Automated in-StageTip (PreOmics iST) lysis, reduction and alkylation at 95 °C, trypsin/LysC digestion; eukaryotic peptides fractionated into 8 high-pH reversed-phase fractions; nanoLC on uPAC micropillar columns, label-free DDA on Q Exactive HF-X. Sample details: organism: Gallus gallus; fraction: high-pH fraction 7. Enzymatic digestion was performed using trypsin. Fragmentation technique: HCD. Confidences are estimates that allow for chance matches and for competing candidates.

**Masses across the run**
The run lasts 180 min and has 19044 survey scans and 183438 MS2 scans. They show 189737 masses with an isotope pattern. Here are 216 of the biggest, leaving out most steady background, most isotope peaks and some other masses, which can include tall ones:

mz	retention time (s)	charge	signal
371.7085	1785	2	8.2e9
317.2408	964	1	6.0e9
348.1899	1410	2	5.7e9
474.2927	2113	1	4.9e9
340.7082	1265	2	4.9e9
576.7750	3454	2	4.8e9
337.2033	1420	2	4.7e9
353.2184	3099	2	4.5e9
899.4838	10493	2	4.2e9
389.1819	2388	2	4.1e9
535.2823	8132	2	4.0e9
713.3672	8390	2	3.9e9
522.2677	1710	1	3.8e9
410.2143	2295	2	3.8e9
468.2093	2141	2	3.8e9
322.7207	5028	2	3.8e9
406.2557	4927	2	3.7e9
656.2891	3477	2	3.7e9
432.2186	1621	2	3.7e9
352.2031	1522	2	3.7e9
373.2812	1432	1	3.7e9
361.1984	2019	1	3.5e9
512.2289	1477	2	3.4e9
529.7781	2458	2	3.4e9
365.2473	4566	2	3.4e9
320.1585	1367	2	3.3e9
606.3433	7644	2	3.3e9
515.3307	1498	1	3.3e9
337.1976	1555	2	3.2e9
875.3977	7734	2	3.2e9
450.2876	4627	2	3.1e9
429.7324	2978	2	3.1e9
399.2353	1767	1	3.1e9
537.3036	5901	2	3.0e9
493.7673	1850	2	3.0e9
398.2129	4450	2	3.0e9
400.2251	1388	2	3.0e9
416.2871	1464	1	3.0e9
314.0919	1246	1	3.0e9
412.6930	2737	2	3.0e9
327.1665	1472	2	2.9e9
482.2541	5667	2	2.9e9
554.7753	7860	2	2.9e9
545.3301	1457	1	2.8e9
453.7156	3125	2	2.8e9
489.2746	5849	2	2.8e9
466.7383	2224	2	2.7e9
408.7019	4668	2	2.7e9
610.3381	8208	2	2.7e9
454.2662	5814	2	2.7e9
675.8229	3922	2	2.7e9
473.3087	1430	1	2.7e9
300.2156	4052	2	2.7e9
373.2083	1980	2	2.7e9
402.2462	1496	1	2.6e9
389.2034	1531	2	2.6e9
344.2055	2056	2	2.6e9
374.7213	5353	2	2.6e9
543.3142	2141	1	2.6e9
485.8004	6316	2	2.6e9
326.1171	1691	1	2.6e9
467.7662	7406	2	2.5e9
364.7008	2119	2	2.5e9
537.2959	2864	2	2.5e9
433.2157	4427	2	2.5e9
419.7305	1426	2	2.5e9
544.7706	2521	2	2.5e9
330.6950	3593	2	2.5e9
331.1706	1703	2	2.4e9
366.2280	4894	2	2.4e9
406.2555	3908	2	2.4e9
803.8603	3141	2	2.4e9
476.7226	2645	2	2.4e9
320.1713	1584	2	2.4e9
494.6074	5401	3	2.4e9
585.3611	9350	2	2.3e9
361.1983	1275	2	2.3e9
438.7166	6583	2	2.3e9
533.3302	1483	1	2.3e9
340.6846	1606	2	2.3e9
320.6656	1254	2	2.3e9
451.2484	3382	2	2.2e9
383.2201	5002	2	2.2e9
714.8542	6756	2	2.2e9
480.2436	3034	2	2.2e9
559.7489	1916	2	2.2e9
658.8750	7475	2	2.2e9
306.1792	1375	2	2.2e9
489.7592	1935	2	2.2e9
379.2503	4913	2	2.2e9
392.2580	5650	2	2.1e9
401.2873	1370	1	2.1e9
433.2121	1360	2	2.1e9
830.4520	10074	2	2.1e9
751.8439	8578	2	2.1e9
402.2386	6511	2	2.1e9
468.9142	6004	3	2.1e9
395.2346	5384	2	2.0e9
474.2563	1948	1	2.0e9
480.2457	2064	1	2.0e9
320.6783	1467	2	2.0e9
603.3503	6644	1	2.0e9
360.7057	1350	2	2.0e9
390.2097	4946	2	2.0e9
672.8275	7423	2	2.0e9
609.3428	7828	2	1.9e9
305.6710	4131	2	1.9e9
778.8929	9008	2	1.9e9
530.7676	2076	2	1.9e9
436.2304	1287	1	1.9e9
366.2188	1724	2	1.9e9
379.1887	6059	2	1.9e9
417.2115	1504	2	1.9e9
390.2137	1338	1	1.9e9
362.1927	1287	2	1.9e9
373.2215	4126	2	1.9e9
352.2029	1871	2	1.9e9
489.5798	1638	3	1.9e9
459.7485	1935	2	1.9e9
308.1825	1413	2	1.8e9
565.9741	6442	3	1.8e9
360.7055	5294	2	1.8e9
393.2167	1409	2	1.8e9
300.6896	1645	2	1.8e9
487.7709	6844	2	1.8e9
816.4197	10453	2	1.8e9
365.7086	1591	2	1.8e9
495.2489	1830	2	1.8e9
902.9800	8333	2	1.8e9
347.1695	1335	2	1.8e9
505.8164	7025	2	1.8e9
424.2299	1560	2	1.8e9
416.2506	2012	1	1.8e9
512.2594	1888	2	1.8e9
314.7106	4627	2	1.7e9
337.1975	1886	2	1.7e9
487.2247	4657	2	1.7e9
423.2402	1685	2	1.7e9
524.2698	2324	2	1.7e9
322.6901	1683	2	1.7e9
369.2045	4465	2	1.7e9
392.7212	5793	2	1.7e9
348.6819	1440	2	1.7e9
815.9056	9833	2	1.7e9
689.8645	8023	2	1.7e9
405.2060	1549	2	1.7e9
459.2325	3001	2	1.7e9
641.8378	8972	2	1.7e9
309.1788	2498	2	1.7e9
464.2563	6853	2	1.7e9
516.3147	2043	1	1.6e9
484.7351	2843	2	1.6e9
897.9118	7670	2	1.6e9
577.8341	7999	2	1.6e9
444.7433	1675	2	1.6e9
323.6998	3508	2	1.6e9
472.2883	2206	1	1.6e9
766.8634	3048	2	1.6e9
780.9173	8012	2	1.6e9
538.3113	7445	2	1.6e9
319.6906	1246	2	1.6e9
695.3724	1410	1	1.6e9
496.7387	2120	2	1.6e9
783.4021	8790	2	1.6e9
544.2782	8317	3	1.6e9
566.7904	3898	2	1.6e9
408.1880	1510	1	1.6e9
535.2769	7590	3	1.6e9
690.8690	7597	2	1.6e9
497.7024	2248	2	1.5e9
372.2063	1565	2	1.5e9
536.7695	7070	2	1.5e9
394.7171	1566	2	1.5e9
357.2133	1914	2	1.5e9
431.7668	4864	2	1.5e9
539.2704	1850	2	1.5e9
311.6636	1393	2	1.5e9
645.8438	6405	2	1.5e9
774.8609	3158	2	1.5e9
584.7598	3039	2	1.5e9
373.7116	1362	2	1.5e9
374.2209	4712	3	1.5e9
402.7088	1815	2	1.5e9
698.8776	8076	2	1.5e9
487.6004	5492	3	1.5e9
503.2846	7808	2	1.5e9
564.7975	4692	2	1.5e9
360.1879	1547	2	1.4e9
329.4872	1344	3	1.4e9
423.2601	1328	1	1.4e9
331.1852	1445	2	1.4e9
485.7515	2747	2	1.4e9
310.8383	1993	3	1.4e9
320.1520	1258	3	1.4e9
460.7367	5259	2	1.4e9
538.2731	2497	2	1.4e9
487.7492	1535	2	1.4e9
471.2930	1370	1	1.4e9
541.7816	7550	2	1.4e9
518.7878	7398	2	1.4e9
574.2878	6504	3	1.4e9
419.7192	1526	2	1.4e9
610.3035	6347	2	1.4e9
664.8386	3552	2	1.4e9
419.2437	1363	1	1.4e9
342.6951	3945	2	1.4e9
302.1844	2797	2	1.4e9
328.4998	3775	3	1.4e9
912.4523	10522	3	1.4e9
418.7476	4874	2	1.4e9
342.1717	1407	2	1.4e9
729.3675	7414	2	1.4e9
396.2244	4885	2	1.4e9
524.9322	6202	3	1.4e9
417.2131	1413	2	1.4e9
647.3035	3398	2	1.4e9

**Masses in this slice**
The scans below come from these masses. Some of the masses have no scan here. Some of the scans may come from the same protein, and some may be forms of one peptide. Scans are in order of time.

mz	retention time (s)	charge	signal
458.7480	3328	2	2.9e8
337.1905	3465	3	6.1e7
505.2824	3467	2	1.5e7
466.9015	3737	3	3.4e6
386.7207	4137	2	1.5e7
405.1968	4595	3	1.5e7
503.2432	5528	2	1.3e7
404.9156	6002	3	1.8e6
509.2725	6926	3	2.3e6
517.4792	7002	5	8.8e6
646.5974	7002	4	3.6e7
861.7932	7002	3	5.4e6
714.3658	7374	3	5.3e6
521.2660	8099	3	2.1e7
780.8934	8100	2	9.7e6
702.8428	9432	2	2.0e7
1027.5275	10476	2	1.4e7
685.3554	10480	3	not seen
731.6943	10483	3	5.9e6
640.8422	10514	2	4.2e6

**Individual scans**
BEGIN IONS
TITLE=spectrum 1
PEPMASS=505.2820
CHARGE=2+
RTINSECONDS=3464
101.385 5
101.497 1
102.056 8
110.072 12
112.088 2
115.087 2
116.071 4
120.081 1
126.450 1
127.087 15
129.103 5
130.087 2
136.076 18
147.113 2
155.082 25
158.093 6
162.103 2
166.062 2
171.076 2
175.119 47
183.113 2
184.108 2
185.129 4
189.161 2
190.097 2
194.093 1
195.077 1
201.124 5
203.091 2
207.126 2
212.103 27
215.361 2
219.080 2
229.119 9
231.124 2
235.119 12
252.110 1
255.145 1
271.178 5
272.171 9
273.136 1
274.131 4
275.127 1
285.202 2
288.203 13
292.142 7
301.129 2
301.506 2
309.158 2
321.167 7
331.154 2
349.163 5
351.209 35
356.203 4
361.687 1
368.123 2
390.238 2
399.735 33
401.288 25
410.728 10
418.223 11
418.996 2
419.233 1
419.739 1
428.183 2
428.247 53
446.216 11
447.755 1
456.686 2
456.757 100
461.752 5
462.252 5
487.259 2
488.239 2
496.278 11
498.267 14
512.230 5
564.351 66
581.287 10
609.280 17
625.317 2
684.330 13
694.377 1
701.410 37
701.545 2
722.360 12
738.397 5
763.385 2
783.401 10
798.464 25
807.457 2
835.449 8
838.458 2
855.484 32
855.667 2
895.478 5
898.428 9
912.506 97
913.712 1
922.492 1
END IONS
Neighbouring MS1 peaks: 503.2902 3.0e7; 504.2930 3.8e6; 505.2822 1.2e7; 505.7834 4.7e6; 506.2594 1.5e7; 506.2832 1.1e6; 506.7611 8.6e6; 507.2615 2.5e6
Assignment: PGGPHYILR
Posterior probability: 99%
Alternative assignments: n/a
Protein: Multifunctional fusion protein (ALDH4A1, A0A1D5PXI1)
Ions assigned:
- 456.757: y8++
- 912.506: y8
- 564.351: y4
- 428.247: y7++
- 175.119: y1
- 701.410: y5
- 351.209: y5++
- 399.735: y6++
- 855.484: y7
- 212.103: b3
- 155.082: b2
- 401.288: y3
- 798.464: y6
- 136.076: imm(Y)
- 609.280: b6
- 127.087: a2
- 288.203: y2
- 110.072: imm(H)
- 722.360: b7
- 235.119: internal PH
- 446.216: b5
- 418.223: b8++
- 496.278: parent-H2O++
- 581.287: a6
- 835.449: b8
- 292.142: internal GPH
- 158.093: y1-NH3
- 271.178: y2-NH3
- 895.478: y8-NH3
- 349.163: internal GGPH
- 309.158: b4
- 112.088: imm(R-NH3)
- 184.108: a3
- 301.129: internal HY
- 838.458: y7-NH3
- 807.457: a8
- 207.126: internal PH-CO
- 390.238: internal YIL
- 361.687: b7++
- 194.093: b3-H2O
- 273.136: internal HY-CO

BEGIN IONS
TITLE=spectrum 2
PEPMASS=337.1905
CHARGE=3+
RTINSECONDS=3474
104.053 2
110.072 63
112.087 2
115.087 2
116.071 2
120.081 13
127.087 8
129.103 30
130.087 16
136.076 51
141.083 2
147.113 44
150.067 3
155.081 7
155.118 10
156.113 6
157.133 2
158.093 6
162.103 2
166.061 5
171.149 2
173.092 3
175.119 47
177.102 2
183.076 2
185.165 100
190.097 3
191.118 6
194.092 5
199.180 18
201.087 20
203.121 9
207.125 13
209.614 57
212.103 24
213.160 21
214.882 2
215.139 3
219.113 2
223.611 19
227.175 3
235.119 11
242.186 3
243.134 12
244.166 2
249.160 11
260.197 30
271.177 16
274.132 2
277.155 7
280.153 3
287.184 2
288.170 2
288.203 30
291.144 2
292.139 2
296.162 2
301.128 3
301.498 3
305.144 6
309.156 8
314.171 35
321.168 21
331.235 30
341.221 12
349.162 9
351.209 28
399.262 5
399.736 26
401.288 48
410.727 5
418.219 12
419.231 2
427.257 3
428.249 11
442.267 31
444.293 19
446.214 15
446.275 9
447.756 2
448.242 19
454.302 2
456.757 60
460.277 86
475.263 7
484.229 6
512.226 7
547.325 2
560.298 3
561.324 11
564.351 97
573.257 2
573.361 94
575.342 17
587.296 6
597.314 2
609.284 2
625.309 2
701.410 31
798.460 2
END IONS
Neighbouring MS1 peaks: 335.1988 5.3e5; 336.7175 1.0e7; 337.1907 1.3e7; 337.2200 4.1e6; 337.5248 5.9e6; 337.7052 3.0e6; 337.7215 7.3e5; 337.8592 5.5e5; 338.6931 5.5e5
Same neutral mass as scan 1, at another charge and at about the same time. Shared peaks include that scan's y3, y4, y5, y5++, y6, y6++, y7++ and y8++.
Assignment: PGGPHYILR
Posterior probability: 99%
Alternative assignments: n/a
Protein: Multifunctional fusion protein (ALDH4A1, A0A1D5PXI1)
Ions assigned:
- 564.351: y4
- 110.072: imm(H)
- 456.757: y8++
- 136.076: imm(Y)
- 401.288: y3
- 175.119: y1
- 701.410: y5
- 288.203: y2
- 351.209: y5++
- 399.736: y6++
- 212.103: b3
- 448.242: y8-NH3++
- 223.611: b5++
- 199.180: internal IL-CO
- 271.177: y2-NH3
- 446.214: b5
- 207.125: internal PH-CO
- 418.219: a5
- 235.119: internal PH
- 428.249: y7++
- 249.160: internal YI-CO
- 349.162: internal GGPH
- 127.087: a2
- 309.156: b4
- 155.081: b2
- 277.155: internal YI
- 158.093: y1-NH3
- 305.144: b6++
- 194.092: b3-H2O
- 301.128: internal HY
- 227.175: internal IL
- 291.144: b4-H2O
- 547.325: y4-NH3
- 112.087: imm(R-NH3)
- 609.284: b6
- 292.139: internal GPH
- 798.460: y6

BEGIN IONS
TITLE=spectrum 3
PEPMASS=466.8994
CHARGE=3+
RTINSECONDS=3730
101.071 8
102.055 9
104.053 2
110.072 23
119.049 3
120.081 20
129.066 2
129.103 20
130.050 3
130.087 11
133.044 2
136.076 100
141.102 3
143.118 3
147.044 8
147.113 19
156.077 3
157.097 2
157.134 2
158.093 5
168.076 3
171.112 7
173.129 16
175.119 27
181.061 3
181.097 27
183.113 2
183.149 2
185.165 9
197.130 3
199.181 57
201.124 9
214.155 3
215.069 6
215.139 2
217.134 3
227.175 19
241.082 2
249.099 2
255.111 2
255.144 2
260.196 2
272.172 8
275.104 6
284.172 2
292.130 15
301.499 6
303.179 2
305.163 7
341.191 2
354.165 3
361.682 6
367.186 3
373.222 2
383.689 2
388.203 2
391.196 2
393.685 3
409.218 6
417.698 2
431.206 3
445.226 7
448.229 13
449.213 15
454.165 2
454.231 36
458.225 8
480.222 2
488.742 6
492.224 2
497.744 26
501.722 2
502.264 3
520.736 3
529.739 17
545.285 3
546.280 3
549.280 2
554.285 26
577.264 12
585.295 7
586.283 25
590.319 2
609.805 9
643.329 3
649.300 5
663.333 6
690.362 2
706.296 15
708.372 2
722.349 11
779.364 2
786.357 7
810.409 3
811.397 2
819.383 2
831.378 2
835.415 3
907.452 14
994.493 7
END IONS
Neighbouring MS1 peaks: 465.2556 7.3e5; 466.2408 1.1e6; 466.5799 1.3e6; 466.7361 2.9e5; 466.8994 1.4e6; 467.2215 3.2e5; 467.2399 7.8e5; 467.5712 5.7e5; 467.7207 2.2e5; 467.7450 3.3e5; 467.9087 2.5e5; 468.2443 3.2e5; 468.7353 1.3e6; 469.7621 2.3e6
Assignment: YQLSPFNH(cam)AHK
Posterior probability: 25%
Alternative assignments: YQLSPFNHAH(cam)K (confidence 15%)
Positional isomers that this scan does not fully resolve.
Protein: Multifunctional fusion protein (ALDH4A1, A0A1D5PXI1), if the peptide is right
Ions assigned, taking the likeliest candidate:
- 136.076: imm(Y)
- 454.231: y7++
- 497.744: y8++
- 554.285: y9++
- 110.072: imm(H)
- 129.103: y1-H2O
- 120.081: imm(F)
- 147.113: y1
- 292.130: b2
- 907.452: y7
- 130.087: y1-NH3
- 609.805: y10-NH3++
- 101.071: imm(Q)
- 994.493: y8
- 275.104: b2-NH3
- 488.742: y8-H2O++
- 663.333: y5
- 810.409: y6
- 545.285: y9-H2O++
- 549.280: y4
- 284.172: y2

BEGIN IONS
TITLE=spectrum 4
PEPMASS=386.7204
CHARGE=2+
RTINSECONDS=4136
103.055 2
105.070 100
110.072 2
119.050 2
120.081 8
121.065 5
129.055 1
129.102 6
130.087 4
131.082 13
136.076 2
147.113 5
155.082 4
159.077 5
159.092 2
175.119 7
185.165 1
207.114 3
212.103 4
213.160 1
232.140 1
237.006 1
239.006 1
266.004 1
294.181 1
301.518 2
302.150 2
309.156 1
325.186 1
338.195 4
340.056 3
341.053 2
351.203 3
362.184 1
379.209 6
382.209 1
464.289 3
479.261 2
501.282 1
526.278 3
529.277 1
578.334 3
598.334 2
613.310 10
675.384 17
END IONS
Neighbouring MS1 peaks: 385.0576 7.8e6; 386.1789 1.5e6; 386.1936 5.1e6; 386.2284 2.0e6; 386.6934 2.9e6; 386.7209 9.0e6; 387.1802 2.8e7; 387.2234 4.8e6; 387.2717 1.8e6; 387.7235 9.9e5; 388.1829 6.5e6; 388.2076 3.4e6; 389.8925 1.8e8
Assignment: PPNIGFK
Posterior probability: 99%
Alternative assignments: n/a
Protein: Developmentally-regulated GTP-binding protein 1 (DRG1, Q9Y295, Homo sapiens)
Ions assigned:
- 675.384: y6
- 120.081: imm(F)
- 129.102: y1-H2O
- 147.113: y1
- 338.195: y6++
- 130.087: y1-NH3
- 351.203: y3
- 578.334: y5
- 464.289: y4
- 479.261: b5
- 294.181: y2
- 309.156: b3

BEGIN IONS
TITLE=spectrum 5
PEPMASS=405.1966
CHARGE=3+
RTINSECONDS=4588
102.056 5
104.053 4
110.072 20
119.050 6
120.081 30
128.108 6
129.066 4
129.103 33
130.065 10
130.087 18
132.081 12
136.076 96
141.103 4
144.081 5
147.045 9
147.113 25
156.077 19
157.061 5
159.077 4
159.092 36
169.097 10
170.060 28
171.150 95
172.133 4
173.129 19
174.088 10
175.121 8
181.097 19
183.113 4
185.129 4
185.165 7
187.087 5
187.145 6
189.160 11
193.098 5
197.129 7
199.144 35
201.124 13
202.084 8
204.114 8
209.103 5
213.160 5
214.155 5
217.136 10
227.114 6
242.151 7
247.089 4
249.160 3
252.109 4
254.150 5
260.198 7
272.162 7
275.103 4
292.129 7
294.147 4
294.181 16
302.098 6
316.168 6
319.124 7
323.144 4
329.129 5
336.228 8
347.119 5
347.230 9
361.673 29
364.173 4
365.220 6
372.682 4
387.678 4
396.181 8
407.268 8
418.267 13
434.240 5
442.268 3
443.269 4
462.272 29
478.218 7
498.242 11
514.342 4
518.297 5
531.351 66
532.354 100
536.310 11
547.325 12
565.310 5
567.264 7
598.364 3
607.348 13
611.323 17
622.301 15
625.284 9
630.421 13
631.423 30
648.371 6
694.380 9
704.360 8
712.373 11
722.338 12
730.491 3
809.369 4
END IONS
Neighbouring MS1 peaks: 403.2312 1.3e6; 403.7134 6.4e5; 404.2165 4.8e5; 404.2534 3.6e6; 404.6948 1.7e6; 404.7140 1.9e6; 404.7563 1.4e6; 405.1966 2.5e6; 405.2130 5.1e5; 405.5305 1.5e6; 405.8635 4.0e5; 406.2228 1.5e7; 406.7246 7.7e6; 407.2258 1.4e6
Assignment: YQLSPFNHAH
Posterior probability: 99%
Alternative assignments: n/a
Protein: Multifunctional fusion protein (ALDH4A1, A0A1D5PXI1)
Ions assigned:
- 136.076: imm(Y)
- 120.081: imm(F)
- 361.673: y6++
- 110.072: imm(H)
- 156.077: y1
- 722.338: y6
- 625.284: y5
- 396.181: y7-H2O++
- 292.129: b2
- 478.218: y4
- 227.114: y2
- 209.103: y2-H2O
- 364.173: y3
- 275.103: b2-NH3
- 809.369: y7

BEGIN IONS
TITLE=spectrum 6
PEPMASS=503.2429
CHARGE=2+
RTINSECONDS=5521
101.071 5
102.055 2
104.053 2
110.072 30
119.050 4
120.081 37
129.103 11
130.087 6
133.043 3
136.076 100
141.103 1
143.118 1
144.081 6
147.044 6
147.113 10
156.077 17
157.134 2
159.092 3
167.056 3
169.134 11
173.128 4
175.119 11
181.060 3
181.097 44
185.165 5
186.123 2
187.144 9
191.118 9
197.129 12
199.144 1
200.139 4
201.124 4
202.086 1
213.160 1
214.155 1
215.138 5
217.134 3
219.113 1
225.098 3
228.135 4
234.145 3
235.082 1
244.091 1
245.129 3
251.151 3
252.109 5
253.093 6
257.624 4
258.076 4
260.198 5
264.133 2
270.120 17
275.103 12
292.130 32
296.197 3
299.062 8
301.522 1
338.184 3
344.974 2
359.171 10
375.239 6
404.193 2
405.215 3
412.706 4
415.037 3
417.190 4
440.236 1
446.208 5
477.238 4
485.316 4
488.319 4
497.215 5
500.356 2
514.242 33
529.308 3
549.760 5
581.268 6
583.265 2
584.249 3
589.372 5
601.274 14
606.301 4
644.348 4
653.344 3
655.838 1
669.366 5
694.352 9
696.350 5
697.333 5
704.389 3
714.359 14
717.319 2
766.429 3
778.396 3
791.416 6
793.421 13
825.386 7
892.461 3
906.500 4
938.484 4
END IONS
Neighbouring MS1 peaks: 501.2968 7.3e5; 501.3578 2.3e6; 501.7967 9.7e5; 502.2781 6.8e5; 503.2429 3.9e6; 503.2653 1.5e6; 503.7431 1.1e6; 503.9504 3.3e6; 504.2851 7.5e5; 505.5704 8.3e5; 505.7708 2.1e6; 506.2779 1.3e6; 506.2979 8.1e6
Against scan 5, the neutral mass is about 208.10 Da lighter. Shared peaks include that scan's b2 and y1. Shifted by that mass, divided by the ion's charge: scan 5's y4 to 270.120 (y2 here), y5 to 417.190 (y3 here), y6 to 514.242 (y4 here), y6++ to 257.624 (y4++ here), y7 to 601.274 (y5 here).
Assignment: YQLSPFNH
Posterior probability: 99%
Alternative assignments: n/a
Protein: Multifunctional fusion protein (ALDH4A1, A0A1D5PXI1)
Ions assigned:
- 136.076: imm(Y)
- 120.081: imm(F)
- 514.242: y4
- 292.130: b2
- 110.072: imm(H)
- 156.077: y1
- 270.120: y2
- 714.359: y6
- 601.274: y5
- 275.103: b2-NH3
- 359.171: internal PFN
- 825.386: y7-NH3
- 253.093: y2-NH3
- 497.215: y4-NH3
- 696.350: y6-H2O
- 697.333: y6-NH3
- 252.109: y2-H2O
- 101.071: imm(Q)
- 446.208: internal SPFN
- 201.124: internal LS
- 257.624: y4++
- 412.706: y7-H2O++
- 173.128: internal LS-CO
- 417.190: y3
- 584.249: y5-NH3
- 217.134: internal PF-CO
- 245.129: internal PF
- 405.215: b3
- 583.265: y5-H2O
- 264.133: a2

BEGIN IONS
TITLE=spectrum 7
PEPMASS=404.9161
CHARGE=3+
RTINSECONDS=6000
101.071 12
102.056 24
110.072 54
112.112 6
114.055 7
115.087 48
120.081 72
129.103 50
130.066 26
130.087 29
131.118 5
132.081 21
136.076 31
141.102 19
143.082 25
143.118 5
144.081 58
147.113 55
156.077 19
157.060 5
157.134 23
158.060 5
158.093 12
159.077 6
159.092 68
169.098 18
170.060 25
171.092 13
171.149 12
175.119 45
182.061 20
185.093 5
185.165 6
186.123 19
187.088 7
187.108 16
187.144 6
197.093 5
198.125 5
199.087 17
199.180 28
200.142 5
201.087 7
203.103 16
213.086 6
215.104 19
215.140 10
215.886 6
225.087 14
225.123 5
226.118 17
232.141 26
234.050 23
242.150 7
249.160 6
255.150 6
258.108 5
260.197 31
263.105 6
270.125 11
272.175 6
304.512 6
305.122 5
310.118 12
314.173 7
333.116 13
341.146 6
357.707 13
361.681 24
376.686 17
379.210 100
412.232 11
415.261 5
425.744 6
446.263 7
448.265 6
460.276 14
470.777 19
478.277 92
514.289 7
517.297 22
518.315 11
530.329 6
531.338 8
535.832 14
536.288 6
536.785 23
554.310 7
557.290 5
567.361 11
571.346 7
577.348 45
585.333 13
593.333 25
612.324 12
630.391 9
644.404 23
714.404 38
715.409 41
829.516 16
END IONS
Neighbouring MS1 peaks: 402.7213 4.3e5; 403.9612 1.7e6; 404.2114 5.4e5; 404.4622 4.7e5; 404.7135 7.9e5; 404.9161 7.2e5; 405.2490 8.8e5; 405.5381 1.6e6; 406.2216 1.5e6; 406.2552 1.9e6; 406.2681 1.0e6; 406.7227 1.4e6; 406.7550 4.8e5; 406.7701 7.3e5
Assignment: AALQK(cam)ALAELK
Posterior probability: 60%
Alternative assignments: AALQKALAE(cam)LK (confidence 15%)
Positional isomers that this scan does not fully resolve.
Protein: Multifunctional fusion protein (ALDH4A1, A0A1D5PXI1), if the peptide is right
Ions assigned, taking the likeliest candidate:
- 147.113: y1
- 129.103: y1-H2O
- 115.087: a2
- 260.197: y2
- 130.087: y1-NH3
- 143.082: b2
- 102.056: imm(E)
- 644.404: y6
- 470.777: y8-NH3++
- 829.516: y7
- 460.276: y4
- 535.832: y9++
- 101.071: imm(Q)
- 571.346: y10++
- 415.261: y7++

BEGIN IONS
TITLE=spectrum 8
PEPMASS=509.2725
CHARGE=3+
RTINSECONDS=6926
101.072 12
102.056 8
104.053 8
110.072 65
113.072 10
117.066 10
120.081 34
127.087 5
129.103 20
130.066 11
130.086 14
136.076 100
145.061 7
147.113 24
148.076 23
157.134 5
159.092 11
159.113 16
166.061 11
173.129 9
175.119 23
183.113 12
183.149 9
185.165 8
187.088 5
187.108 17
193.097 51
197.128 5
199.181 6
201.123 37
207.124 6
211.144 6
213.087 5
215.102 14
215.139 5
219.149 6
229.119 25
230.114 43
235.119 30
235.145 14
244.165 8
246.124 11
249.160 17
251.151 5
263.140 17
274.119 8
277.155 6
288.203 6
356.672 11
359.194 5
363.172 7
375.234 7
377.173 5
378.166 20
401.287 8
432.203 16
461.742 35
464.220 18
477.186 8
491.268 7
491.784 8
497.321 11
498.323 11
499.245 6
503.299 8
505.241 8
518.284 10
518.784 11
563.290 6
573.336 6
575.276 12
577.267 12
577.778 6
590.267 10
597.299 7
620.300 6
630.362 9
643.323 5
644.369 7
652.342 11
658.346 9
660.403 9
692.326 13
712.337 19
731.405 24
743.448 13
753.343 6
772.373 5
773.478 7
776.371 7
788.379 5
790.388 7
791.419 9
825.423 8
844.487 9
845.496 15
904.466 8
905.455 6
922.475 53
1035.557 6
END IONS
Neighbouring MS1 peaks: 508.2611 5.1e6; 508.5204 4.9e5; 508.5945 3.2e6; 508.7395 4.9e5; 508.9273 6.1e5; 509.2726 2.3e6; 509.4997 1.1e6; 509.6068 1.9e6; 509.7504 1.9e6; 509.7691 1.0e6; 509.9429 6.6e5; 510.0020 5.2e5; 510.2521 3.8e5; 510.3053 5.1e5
Assignment: IDVYLPLHANQDK
Posterior probability: 99%
Alternative assignments: n/a
Protein: Target of rapamycin complex 2 subunit MAPKAP1 (MAPKAP1, Q9W6S3)
Ions assigned:
- 136.076: imm(Y)
- 110.072: imm(H)
- 922.475: y8
- 201.123: a2
- 461.742: y8++
- 229.119: b2
- 147.113: y1
- 378.166: internal DVY
- 129.103: y1-H2O
- 712.337: y6
- 130.086: y1-NH3
- 575.276: y5
- 101.072: imm(Q)
- 518.784: y9++ M+1
- 356.672: y6++
- 518.284: y9++
- 904.466: y8-H2O
- 825.423: y7
- 905.455: y8-NH3
- 1035.557: y9
- 187.088: y3-NH3++

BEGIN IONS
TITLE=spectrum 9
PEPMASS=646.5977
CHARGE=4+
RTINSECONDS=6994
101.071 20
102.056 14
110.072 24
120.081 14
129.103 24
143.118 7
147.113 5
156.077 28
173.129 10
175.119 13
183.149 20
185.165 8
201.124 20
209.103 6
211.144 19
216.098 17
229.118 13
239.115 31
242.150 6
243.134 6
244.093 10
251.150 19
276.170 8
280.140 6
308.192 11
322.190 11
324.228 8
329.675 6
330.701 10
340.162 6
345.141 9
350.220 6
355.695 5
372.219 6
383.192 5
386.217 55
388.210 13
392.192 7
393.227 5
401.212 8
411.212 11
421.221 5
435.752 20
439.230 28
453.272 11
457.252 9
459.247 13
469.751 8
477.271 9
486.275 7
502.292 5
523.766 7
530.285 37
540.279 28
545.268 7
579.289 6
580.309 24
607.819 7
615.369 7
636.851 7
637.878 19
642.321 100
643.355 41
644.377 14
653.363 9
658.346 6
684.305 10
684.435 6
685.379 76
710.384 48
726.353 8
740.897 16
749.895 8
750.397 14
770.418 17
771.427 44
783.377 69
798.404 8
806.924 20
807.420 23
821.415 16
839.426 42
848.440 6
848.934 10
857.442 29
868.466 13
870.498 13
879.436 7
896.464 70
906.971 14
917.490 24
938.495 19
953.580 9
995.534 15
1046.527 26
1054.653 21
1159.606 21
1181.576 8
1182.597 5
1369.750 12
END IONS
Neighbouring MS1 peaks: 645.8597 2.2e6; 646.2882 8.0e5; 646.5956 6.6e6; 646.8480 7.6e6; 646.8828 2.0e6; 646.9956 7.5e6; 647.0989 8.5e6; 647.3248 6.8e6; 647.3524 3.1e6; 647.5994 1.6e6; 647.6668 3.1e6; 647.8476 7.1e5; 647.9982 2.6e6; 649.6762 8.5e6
Assignment: LHHAAIQVTNEPILEFKPGSPER
Posterior probability: 99%
Alternative assignments: n/a
Protein: Multifunctional fusion protein (ALDH4A1, A0A1D5PXI1)
Ions assigned:
- 642.321: y6
- 685.379: y12++
- 386.217: b7++
- 771.427: b7
- 530.285: b5
- 857.442: y15++
- 1046.527: y9
- 580.309: y10++
- 110.072: imm(H)
- 917.490: y8
- 807.420: y14++ M+1
- 1159.606: y10
- 201.124: internal VT
- 183.149: internal PI-CO
- 101.071: imm(Q)
- 806.924: y14++
- 435.752: b8++
- 211.144: internal PI
- 251.150: b2
- 770.418: y7
- 216.098: internal TN
- 740.897: y13-H2O++
- 750.397: y13++ M+1
- 906.971: y16++
- 120.081: imm(F)
- 102.056: imm(E)
- 459.247: b4
- 388.210: b3
- 175.119: y1
- 870.498: b8
- 1369.750: y12
- 453.272: internal EPIL
- 322.190: b6++
- 244.093: internal NE
- 173.129: internal VT-CO
- 848.934: y15-NH3++
- 477.271: b9-H2O++
- 457.252: y12+++
- 345.141: internal TNE
- 749.895: y13++
- 798.404: y14-NH3++
- 324.228: internal PIL
- 401.212: y3
- 276.170: internal FK
- 486.275: b9++
- 636.851: y11++
- 607.819: b11++
- 545.268: y5
- 523.766: y9++
- 209.103: internal HA
- 848.440: y15-H2O++
- 242.150: internal IQ
- 280.140: internal HAA
- 243.134: internal LE
- 502.292: a5
- 393.227: internal HAAI

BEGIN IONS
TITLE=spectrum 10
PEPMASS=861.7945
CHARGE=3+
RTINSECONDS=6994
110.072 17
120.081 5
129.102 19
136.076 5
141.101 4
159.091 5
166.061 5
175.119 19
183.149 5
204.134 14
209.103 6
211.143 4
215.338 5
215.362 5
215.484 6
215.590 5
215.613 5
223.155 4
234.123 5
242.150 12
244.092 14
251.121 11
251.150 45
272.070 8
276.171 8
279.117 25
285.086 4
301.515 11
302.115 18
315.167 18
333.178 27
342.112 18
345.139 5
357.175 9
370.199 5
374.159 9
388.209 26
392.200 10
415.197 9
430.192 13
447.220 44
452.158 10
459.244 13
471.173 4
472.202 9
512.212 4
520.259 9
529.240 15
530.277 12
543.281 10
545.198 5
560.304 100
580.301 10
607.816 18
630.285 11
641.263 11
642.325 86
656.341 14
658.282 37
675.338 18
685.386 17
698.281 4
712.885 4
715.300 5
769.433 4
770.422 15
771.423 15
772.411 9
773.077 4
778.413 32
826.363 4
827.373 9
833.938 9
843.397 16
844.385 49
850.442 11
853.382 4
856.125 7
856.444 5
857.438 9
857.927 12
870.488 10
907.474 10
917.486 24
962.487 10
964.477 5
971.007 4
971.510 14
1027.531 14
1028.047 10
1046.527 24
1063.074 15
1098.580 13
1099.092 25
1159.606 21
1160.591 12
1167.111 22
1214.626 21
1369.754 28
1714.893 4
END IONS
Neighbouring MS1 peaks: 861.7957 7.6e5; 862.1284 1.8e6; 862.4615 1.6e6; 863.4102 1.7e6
Same neutral mass as scan 9, in a different charge state and at about the same time. The peaks in common include that scan's y7, y8, y9, y10, y10++, y12, y12++ and y15++.
Assignment: LHHAAIQVTNEPILEFKPGSPER
Posterior probability: 99%
Alternative assignments: n/a
Protein: Multifunctional fusion protein (ALDH4A1, A0A1D5PXI1)
Ions assigned:
- 642.325: y6
- 251.150: b2
- 778.413: y21+++
- 1369.754: y12
- 388.209: b3
- 917.486: y8
- 1046.527: y9
- 1167.111: y21++
- 1214.626: b11
- 1159.606: y10
- 175.119: y1
- 607.816: b11++
- 315.167: internal VTN
- 110.072: imm(H)
- 685.386: y12++
- 1063.074: y19++
- 771.423: b7
- 770.422: y7
- 244.092: internal NE
- 1027.531: y18++
- 656.341: b12++
- 459.244: b4
- 1098.580: y20++
- 530.277: b5
- 242.150: internal IQ
- 580.301: y10++
- 870.488: b8
- 907.474: b16++
- 962.487: y17-NH3++
- 857.438: y15++
- 833.938: b15++
- 276.171: internal FK
- 856.125: parent-NH3+++
- 209.103: internal HA
- 120.081: imm(F)
- 345.139: internal TNE
- 370.199: b3-H2O
- 183.149: internal PI-CO
- 769.433: b14++
- 223.155: a2
- 712.885: b13++
- 971.007: y17++
- 211.143: internal PI

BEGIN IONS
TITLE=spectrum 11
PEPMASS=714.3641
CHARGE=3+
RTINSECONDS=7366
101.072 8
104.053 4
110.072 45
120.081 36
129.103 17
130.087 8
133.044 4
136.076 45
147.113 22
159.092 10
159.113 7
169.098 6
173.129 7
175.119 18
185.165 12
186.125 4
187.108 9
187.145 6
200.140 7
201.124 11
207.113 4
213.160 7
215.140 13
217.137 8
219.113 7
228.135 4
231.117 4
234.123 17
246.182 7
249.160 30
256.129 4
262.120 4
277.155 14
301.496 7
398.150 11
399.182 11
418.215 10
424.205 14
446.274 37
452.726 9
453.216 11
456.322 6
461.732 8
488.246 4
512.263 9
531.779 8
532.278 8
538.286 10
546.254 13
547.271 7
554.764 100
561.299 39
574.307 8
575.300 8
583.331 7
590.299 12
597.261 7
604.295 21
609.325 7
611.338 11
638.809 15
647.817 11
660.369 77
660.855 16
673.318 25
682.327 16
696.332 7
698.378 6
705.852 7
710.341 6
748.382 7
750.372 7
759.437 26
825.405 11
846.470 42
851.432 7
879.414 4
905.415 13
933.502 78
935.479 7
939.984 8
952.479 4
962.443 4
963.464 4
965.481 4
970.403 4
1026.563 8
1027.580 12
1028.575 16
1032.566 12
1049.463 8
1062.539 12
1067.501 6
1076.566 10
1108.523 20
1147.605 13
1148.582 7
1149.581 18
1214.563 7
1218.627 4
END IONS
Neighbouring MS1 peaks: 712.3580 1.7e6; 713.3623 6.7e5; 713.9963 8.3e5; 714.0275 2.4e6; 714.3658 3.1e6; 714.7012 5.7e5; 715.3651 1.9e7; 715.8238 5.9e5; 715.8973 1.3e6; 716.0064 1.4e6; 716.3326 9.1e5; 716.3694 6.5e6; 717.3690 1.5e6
Assignment: NFHLVHSSADVSSVVN(deam)GTLR via the M+1 peak
Posterior probability: 90%
Alternative assignments: n/a
Protein: Multifunctional fusion protein (ALDH4A1, A0A1D5PXI1)
Ions assigned:
- 554.764: b10++
- 933.502: y9
- 660.369: y6
- 110.072: imm(H)
- 846.470: y8
- 561.299: y5
- 446.274: y4
- 120.081: imm(F)
- 759.437: y7
- 604.295: b11++
- 1108.523: b10
- 175.119: y1
- 234.123: a2
- 682.327: b13-H2O++
- 638.809: b12-H2O++
- 905.415: b8-NH3
- 215.140: internal TL
- 546.254: b10-NH3++
- 1147.605: y11
- 185.165: internal LV-CO
- 1032.566: y10
- 611.338: b5
- 399.182: b3
- 647.817: b12++
- 453.216: b8-NH3++
- 418.215: b7++
- 452.726: b8-H2O++
- 187.108: internal VS
- 512.263: b4
- 574.307: y11++
- 461.732: b8++
- 939.984: y18++
- 748.382: b6
- 159.113: internal VS-CO
- 213.160: internal LV
- 187.145: internal TL-CO
- 169.098: internal VS-H2O
- 186.125: y3-H2O++
- 262.120: b2
- 1218.627: y12
- 488.246: b9-H2O++

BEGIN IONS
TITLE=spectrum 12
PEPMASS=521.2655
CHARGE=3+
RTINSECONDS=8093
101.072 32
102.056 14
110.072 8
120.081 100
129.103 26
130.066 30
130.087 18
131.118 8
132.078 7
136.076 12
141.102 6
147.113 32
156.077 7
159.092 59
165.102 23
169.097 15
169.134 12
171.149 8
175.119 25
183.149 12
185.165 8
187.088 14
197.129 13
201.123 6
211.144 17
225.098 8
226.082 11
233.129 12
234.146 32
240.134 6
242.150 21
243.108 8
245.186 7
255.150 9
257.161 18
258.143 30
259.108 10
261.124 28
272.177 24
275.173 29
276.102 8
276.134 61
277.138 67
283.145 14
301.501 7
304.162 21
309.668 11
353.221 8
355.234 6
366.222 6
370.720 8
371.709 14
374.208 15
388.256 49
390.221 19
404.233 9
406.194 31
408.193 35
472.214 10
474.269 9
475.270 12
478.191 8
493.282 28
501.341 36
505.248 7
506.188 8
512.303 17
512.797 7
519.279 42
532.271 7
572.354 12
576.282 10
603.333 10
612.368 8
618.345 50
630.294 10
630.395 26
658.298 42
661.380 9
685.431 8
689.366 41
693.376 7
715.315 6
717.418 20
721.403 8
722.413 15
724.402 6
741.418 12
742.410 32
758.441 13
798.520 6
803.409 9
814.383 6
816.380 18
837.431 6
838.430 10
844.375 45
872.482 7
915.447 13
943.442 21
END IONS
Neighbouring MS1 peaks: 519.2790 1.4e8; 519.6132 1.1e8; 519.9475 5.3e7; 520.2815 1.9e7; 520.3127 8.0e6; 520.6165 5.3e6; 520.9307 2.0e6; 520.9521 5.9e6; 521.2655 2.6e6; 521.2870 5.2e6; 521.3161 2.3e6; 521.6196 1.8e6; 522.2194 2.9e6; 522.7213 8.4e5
Assignment: REEGWWVVIGDSK via the M+1 peak
Posterior probability: 99%
Alternative assignments: n/a
Protein: Activating signal cointegrator 1 complex subunit 3 (SNRNP200, A0A8V0Z655)
Ions assigned:
- 159.092: imm(W)
- 618.345: y6
- 844.375: b6
- 519.279: y5
- 658.298: b5
- 234.146: y2
- 147.113: y1
- 406.194: y4
- 129.103: y1-H2O
- 943.442: b7
- 717.418: y7
- 130.087: y1-NH3
- 816.380: a6
- 102.056: imm(E)
- 915.447: a7
- 472.214: b4

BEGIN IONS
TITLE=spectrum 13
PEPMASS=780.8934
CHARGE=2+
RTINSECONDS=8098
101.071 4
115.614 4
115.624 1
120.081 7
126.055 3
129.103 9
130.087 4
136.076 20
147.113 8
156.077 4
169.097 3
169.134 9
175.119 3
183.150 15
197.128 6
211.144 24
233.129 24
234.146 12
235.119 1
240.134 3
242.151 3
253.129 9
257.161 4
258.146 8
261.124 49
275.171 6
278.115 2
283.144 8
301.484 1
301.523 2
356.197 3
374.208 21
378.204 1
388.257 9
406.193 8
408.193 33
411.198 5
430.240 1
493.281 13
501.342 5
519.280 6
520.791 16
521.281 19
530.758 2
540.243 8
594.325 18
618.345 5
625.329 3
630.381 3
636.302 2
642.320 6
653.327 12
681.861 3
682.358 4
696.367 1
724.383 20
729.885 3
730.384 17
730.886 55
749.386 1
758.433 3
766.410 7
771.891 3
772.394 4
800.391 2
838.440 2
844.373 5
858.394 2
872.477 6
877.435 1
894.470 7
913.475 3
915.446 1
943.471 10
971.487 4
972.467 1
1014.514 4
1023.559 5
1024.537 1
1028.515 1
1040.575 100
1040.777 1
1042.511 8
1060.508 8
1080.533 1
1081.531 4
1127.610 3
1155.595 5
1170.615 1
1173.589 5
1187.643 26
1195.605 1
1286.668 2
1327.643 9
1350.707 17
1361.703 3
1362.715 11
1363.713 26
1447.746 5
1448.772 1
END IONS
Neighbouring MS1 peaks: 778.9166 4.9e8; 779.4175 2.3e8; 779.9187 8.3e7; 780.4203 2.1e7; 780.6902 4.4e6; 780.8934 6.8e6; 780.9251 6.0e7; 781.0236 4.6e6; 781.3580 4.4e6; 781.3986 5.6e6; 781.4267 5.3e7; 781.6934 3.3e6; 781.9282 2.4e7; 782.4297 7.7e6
Assignment: REEGWWVVIGDSK
Posterior probability: 90%
Alternative assignments: n/a
Protein: Activating signal cointegrator 1 complex subunit 3 (SNRNP200, A0A8V0Z655)
Ions assigned:
- 234.146: y2
- 129.103: y1-H2O
- 1327.643: b11
- 147.113: y1
- 1042.511: b8
- 406.193: y4
- 519.280: y5
- 1155.595: b9
- 618.345: y6
- 844.373: b6
- 772.394: parent-H2O++ M+1
- 130.087: y1-NH3
- 1014.514: a8
- 771.891: parent-H2O++
Probable co-eluting peptide: IPYFPANQEILQK, 2+, precursor 780.92. Ions: b2 211.144, y2 275.171, b3 374.208, y3 388.257, y4 501.342, y5 630.381, y9 1040.575, b9 1060.508, b10 1173.589, y10 1187.643, y11 1350.707

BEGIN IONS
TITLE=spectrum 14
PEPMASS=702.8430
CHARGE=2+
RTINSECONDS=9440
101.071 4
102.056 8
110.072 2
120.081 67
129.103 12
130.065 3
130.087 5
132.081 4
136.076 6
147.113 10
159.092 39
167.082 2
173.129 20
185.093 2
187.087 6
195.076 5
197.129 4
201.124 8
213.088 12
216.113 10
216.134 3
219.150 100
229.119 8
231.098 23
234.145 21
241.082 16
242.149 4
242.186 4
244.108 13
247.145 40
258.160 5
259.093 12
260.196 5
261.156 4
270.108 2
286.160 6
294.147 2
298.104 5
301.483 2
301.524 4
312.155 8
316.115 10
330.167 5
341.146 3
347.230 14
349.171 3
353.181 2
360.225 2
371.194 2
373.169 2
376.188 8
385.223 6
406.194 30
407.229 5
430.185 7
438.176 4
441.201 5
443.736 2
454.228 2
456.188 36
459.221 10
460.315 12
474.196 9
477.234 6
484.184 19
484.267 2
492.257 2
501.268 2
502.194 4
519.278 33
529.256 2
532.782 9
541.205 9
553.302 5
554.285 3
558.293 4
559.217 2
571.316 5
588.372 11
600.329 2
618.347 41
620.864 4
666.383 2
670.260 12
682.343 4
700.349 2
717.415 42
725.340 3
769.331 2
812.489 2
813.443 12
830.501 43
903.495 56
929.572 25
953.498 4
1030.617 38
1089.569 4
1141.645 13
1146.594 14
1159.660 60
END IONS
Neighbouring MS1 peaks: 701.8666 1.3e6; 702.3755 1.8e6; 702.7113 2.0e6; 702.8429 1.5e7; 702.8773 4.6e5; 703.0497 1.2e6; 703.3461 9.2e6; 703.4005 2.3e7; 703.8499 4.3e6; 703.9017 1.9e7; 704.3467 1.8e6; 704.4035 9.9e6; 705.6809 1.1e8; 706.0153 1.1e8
Compared with scan 13, this peptide measures about 156.10 Da lighter. Recurring here: scan 13's y1, y2, y4, y5 and y6.
Assignment: EEGWWVVIGDSK
Posterior probability: 99%
Alternative assignments: n/a
Protein: Activating signal cointegrator 1 complex subunit 3 (SNRNP200, A0A8V0Z655)
Ions assigned:
- 903.495: y8
- 717.415: y7
- 618.347: y6
- 159.092: imm(W)
- 519.278: y5
- 406.194: y4
- 231.098: a2
- 234.145: y2
- 484.184: b4-H2O
- 241.082: b2-H2O
- 1146.594: y10
- 259.093: b2
- 129.103: y1-H2O
- 670.260: b5-H2O
- 147.113: y1
- 316.115: b3
- 474.196: a4
- 102.056: a1
- 430.185: internal GWW
- 385.223: internal WVV
- 298.104: b3-H2O
- 130.087: y1-NH3
- 1089.569: y9
- 502.194: b4
- 349.171: y3
- 216.134: y2-H2O
- 501.268: y5-H2O
- 529.256: internal GWWV
- 443.736: y8-NH3++
- 769.331: b6-H2O
Probable co-eluting peptide: FVETVELQISLK, 2+, precursor 703.40. Ions: b2 247.145, y2 260.196, y3 347.230, b3 376.188, y4 460.315, b4 477.234, y5 588.372, y7 830.501, y8 929.572, y9 1030.617, y10 1159.660

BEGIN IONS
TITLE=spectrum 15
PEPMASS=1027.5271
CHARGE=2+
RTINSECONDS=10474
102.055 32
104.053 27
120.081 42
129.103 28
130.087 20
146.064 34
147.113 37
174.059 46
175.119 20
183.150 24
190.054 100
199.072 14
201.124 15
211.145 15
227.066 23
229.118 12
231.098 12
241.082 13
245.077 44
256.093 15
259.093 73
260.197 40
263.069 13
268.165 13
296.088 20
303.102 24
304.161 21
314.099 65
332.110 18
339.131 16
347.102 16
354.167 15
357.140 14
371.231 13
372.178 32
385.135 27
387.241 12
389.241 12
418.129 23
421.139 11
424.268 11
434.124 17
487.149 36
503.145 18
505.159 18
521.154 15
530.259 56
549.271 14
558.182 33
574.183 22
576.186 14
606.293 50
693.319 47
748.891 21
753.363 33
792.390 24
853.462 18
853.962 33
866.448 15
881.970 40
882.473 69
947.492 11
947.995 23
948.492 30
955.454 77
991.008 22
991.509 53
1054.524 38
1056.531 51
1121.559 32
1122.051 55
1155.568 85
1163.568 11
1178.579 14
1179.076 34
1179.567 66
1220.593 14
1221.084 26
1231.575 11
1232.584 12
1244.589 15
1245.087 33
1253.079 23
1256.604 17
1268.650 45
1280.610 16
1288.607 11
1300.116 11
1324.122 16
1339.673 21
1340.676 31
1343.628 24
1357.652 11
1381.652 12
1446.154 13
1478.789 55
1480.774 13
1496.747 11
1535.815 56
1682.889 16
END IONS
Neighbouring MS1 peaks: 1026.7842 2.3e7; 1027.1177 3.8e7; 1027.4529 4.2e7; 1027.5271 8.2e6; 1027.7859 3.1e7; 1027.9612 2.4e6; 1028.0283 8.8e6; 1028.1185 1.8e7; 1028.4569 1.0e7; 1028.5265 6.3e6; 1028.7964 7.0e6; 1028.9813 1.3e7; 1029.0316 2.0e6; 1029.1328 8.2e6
Assignment: EEIFGPILTVYVYPEER
Posterior probability: 99%
Alternative assignments: n/a
Protein: Multifunctional fusion protein (ALDH4A1, A0A1D5PXI1)
Ions assigned:
- 1155.568: y9
- 955.454: y7
- 259.093: b2
- 530.259: y4
- 1535.815: y13
- 1478.789: y12
- 693.319: y5
- 1268.650: y10
- 120.081: imm(F)
- 1054.524: y8
- 372.178: b3
- 102.055: a1
- 792.390: y6
- 304.161: y2
- 175.119: y1
- 1682.889: y14
- 354.167: b3-H2O
- 241.082: b2-H2O
- 268.165: internal GPI
- 231.098: a2

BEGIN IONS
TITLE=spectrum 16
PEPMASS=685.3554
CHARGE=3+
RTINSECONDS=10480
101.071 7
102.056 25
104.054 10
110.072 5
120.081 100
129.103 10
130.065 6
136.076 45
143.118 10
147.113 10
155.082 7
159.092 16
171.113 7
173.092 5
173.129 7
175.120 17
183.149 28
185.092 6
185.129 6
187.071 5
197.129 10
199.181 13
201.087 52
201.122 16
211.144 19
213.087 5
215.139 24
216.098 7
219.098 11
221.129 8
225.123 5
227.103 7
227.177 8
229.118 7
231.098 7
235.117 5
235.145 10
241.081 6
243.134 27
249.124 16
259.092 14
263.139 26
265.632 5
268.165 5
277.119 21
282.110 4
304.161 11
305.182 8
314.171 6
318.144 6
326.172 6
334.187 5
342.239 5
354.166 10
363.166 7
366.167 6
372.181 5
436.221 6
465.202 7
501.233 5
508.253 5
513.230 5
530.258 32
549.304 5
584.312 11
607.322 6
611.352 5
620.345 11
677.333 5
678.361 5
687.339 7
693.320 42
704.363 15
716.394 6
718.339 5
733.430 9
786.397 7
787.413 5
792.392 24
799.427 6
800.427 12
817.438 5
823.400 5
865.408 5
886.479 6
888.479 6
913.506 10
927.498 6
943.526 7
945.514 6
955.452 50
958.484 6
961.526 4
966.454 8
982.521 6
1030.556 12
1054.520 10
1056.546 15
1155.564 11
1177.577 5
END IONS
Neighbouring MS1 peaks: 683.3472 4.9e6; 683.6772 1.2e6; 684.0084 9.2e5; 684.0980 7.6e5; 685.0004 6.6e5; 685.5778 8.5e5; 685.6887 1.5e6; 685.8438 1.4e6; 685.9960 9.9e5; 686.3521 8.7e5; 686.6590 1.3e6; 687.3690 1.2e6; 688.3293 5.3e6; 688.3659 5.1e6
Same neutral mass as scan 15, at another charge and at about the same time. Recurring here: that scan's y1, y2, y4, y5, y6, y7, y8 and y9.
Assignment: EEIFGPILTVYVYPEER
Posterior probability: 99%
Alternative assignments: n/a
Protein: Multifunctional fusion protein (ALDH4A1, A0A1D5PXI1)
Ions assigned:
- 120.081: imm(F)
- 955.452: y7
- 136.076: imm(Y)
- 693.320: y5
- 530.258: y4
- 102.056: a1
- 792.392: y6
- 175.120: y1
- 259.092: b2
- 1155.564: y9
- 304.161: y2
- 354.166: b3-H2O
- 1054.520: y8
- 786.397: b7
- 231.098: a2
- 241.081: b2-H2O
- 982.521: b9-H2O
- 513.230: y4-NH3
- 372.181: b3
- 501.233: b4-H2O
- 265.632: y4++
- 268.165: internal GPI
Probable co-eluting peptide: ADC(cam)TITM(ox)ADTDLLALMTGK, 3+, precursor 686.32. Ions: y1 147.113, b2 187.071, y3 305.182, y4 436.221, y5 549.304, y6 620.345, y7 733.430

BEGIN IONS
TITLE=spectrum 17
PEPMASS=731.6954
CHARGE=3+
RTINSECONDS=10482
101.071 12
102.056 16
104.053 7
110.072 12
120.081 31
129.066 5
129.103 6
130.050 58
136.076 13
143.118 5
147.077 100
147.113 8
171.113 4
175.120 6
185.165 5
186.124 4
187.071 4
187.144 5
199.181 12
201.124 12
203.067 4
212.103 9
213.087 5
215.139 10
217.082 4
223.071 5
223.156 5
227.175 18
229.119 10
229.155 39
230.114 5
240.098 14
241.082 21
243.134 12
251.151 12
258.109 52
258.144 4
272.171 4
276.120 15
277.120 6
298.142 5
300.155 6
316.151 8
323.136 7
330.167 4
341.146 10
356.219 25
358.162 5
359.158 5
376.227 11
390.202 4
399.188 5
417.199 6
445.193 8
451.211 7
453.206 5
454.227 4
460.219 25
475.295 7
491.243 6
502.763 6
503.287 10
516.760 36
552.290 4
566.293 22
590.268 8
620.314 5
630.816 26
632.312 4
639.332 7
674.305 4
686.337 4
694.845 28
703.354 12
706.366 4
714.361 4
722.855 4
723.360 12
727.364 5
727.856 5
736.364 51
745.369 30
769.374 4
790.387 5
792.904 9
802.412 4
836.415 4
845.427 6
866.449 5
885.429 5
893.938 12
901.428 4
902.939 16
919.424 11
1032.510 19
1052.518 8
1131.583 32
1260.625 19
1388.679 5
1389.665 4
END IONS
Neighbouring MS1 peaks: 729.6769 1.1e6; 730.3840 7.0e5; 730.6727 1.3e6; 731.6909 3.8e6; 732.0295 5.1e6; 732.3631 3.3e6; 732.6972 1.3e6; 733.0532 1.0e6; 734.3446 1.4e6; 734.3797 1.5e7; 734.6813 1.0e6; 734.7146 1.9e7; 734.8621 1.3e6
Assignment: HLSDHLSELVEQTLSDLEQ
Posterior probability: 99%
Alternative assignments: n/a
Protein: Activating signal cointegrator 1 complex subunit 3 (SNRNP200, A0A8V0Z655)
Ions assigned:
- 147.077: y1
- 130.050: y1-NH3
- 258.109: y2-H2O
- 736.364: b13-H2O++
- 516.760: b9++
- 1131.583: b10
- 745.369: b13++
- 694.845: b12++
- 630.816: b11++
- 460.219: b8++
- 566.293: b10++
- 1260.625: b11
- 1032.510: b9
- 902.939: b16++
- 102.056: imm(E)
- 276.120: y2
- 243.134: internal EL
- 703.354: b6
- 101.071: imm(Q)
- 110.072: imm(H)
- 201.124: internal LS
- 893.938: b16-H2O++
- 251.151: b2
- 919.424: b8
- 341.146: internal EQT-H2O
- 215.139: internal TL
- 229.119: internal VE
- 792.904: b14-H2O++
- 212.103: internal QT-H2O
- 445.193: internal SDLE
- 316.151: internal LSD
- 590.268: b5
- 451.211: b8-H2O++
- 417.199: internal TLSD
- 845.427: b15++
- 187.144: internal TL-CO
- 223.156: a2
- 1388.679: b12
- 790.387: b7
- 359.158: internal EQT
- 230.114: internal QT
- 298.142: internal LSD-H2O
- 453.206: b4
- 358.162: internal DLE
- 129.066: y1-H2O
- 217.082: internal SE
- 836.415: b15-H2O++
- 686.337: y6-H2O
- 203.067: internal SD
- 330.167: internal LSE

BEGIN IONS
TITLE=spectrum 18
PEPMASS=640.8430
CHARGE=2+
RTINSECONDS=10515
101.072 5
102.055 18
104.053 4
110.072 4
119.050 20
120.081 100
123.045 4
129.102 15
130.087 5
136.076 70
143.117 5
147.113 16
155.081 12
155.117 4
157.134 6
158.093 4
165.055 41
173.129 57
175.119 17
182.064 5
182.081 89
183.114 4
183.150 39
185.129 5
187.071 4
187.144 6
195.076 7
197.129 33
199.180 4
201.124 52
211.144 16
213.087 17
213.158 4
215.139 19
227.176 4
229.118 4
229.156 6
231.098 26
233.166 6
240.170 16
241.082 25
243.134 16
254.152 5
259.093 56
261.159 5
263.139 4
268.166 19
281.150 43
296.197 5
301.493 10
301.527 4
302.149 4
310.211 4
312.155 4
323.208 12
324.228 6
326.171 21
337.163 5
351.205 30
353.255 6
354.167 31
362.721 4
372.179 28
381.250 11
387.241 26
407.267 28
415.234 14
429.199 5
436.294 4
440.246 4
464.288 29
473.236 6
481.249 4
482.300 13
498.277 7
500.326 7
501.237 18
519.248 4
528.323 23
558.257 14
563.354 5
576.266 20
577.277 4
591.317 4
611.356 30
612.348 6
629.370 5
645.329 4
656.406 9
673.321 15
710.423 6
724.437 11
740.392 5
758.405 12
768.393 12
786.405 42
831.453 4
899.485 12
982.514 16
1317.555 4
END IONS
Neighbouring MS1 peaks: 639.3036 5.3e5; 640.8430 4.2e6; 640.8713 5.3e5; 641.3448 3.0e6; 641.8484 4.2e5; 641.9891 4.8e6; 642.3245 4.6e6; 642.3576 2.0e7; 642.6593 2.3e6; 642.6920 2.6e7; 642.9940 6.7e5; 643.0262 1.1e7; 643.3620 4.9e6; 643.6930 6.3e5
Compared with scan 15, the neutral mass is about 773.37 Da lighter. Shared peaks include scan 15's b2 and b3. Moved by the same mass: that scan's y7 to 182.081 (y1 here), y8 to 281.150 (y2 here).
Assignment: EEIFGPILTVY
Posterior probability: 98%
Alternative assignments: n/a
Protein: Multifunctional fusion protein (ALDH4A1, A0A1D5PXI1)
Ions assigned:
- 120.081: imm(F)
- 182.081: y1
- 136.076: imm(Y)
- 173.129: internal TV-CO
- 259.093: b2
- 201.124: internal TV
- 281.150: y2
- 786.405: b7
- 183.150: internal PI-CO
- 197.129: internal LT-H2O
- 354.167: b3-H2O
- 372.179: b3
- 231.098: a2
- 241.082: b2-H2O
- 576.266: b5
- 268.166: internal GPI
- 215.139: internal LT
- 102.055: a1
- 501.237: b4-H2O
- 211.144: internal PI
- 243.134: internal EI
- 673.321: b6
- 415.234: internal IFGP
- 558.257: b5-H2O
- 155.081: internal GP
- 758.405: a7
- 768.393: b7-H2O
- 899.485: b8
- 381.250: internal GPIL
- 324.228: internal PIL
- 187.144: internal LT-CO
- 233.166: internal IF-CO
- 261.159: internal IF
- 519.248: b4
- 199.180: internal IL-CO
- 227.176: internal IL
- 645.329: a6
- 183.114: internal TV-H2O
- 263.139: y2-H2O
- 302.149: internal FGP

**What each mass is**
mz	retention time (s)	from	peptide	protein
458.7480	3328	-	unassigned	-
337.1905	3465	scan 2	PGGPHYILR	ALDH4A1
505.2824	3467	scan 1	PGGPHYILR	ALDH4A1
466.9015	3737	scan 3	YQLSPFNH(cam)AHK (only a guess)	ALDH4A1, if the peptide is right
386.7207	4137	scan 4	PPNIGFK	DRG1
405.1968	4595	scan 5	YQLSPFNHAH	ALDH4A1
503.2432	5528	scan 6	YQLSPFNH	ALDH4A1
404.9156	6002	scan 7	AALQK(cam)ALAELK (uncertain)	ALDH4A1, if the peptide is right
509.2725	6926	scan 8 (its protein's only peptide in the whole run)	IDVYLPLHANQDK	MAPKAP1 (rests on one peptide)
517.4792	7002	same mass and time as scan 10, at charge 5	LHHAAIQVTNEPILEFKPGSPER	ALDH4A1
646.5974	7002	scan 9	LHHAAIQVTNEPILEFKPGSPER	ALDH4A1
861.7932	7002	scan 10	LHHAAIQVTNEPILEFKPGSPER	ALDH4A1
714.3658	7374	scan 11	NFHLVHSSADVSSVVN(deam)GTLR via the M+1 peak	ALDH4A1
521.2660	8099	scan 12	REEGWWVVIGDSK via the M+1 peak	SNRNP200
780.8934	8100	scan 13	REEGWWVVIGDSK	SNRNP200
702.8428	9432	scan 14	EEGWWVVIGDSK	SNRNP200
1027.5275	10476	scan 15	EEIFGPILTVYVYPEER	ALDH4A1
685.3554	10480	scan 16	EEIFGPILTVYVYPEER	ALDH4A1
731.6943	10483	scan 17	HLSDHLSELVEQTLSDLEQ	SNRNP200
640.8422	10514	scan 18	EEIFGPILTVY	ALDH4A1

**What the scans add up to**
- Scans 1, 2, 5, 6, 9, 10, 11, 15, 16 and 18: 7 peptides of Multifunctional fusion protein (ALDH4A1, A0A1D5PXI1). These scans cover residues 13-35, 68-77, 307-326, 434-450 and 520-528 of its 551 residues. Scans 3 and 7 may belong here too.
- Scans 12, 13, 14 and 17: 3 peptides of Activating signal cointegrator 1 complex subunit 3 (SNRNP200, A0A8V0Z655). These scans cover residues 1780-1798 and 2033-2045 of its 2109 residues.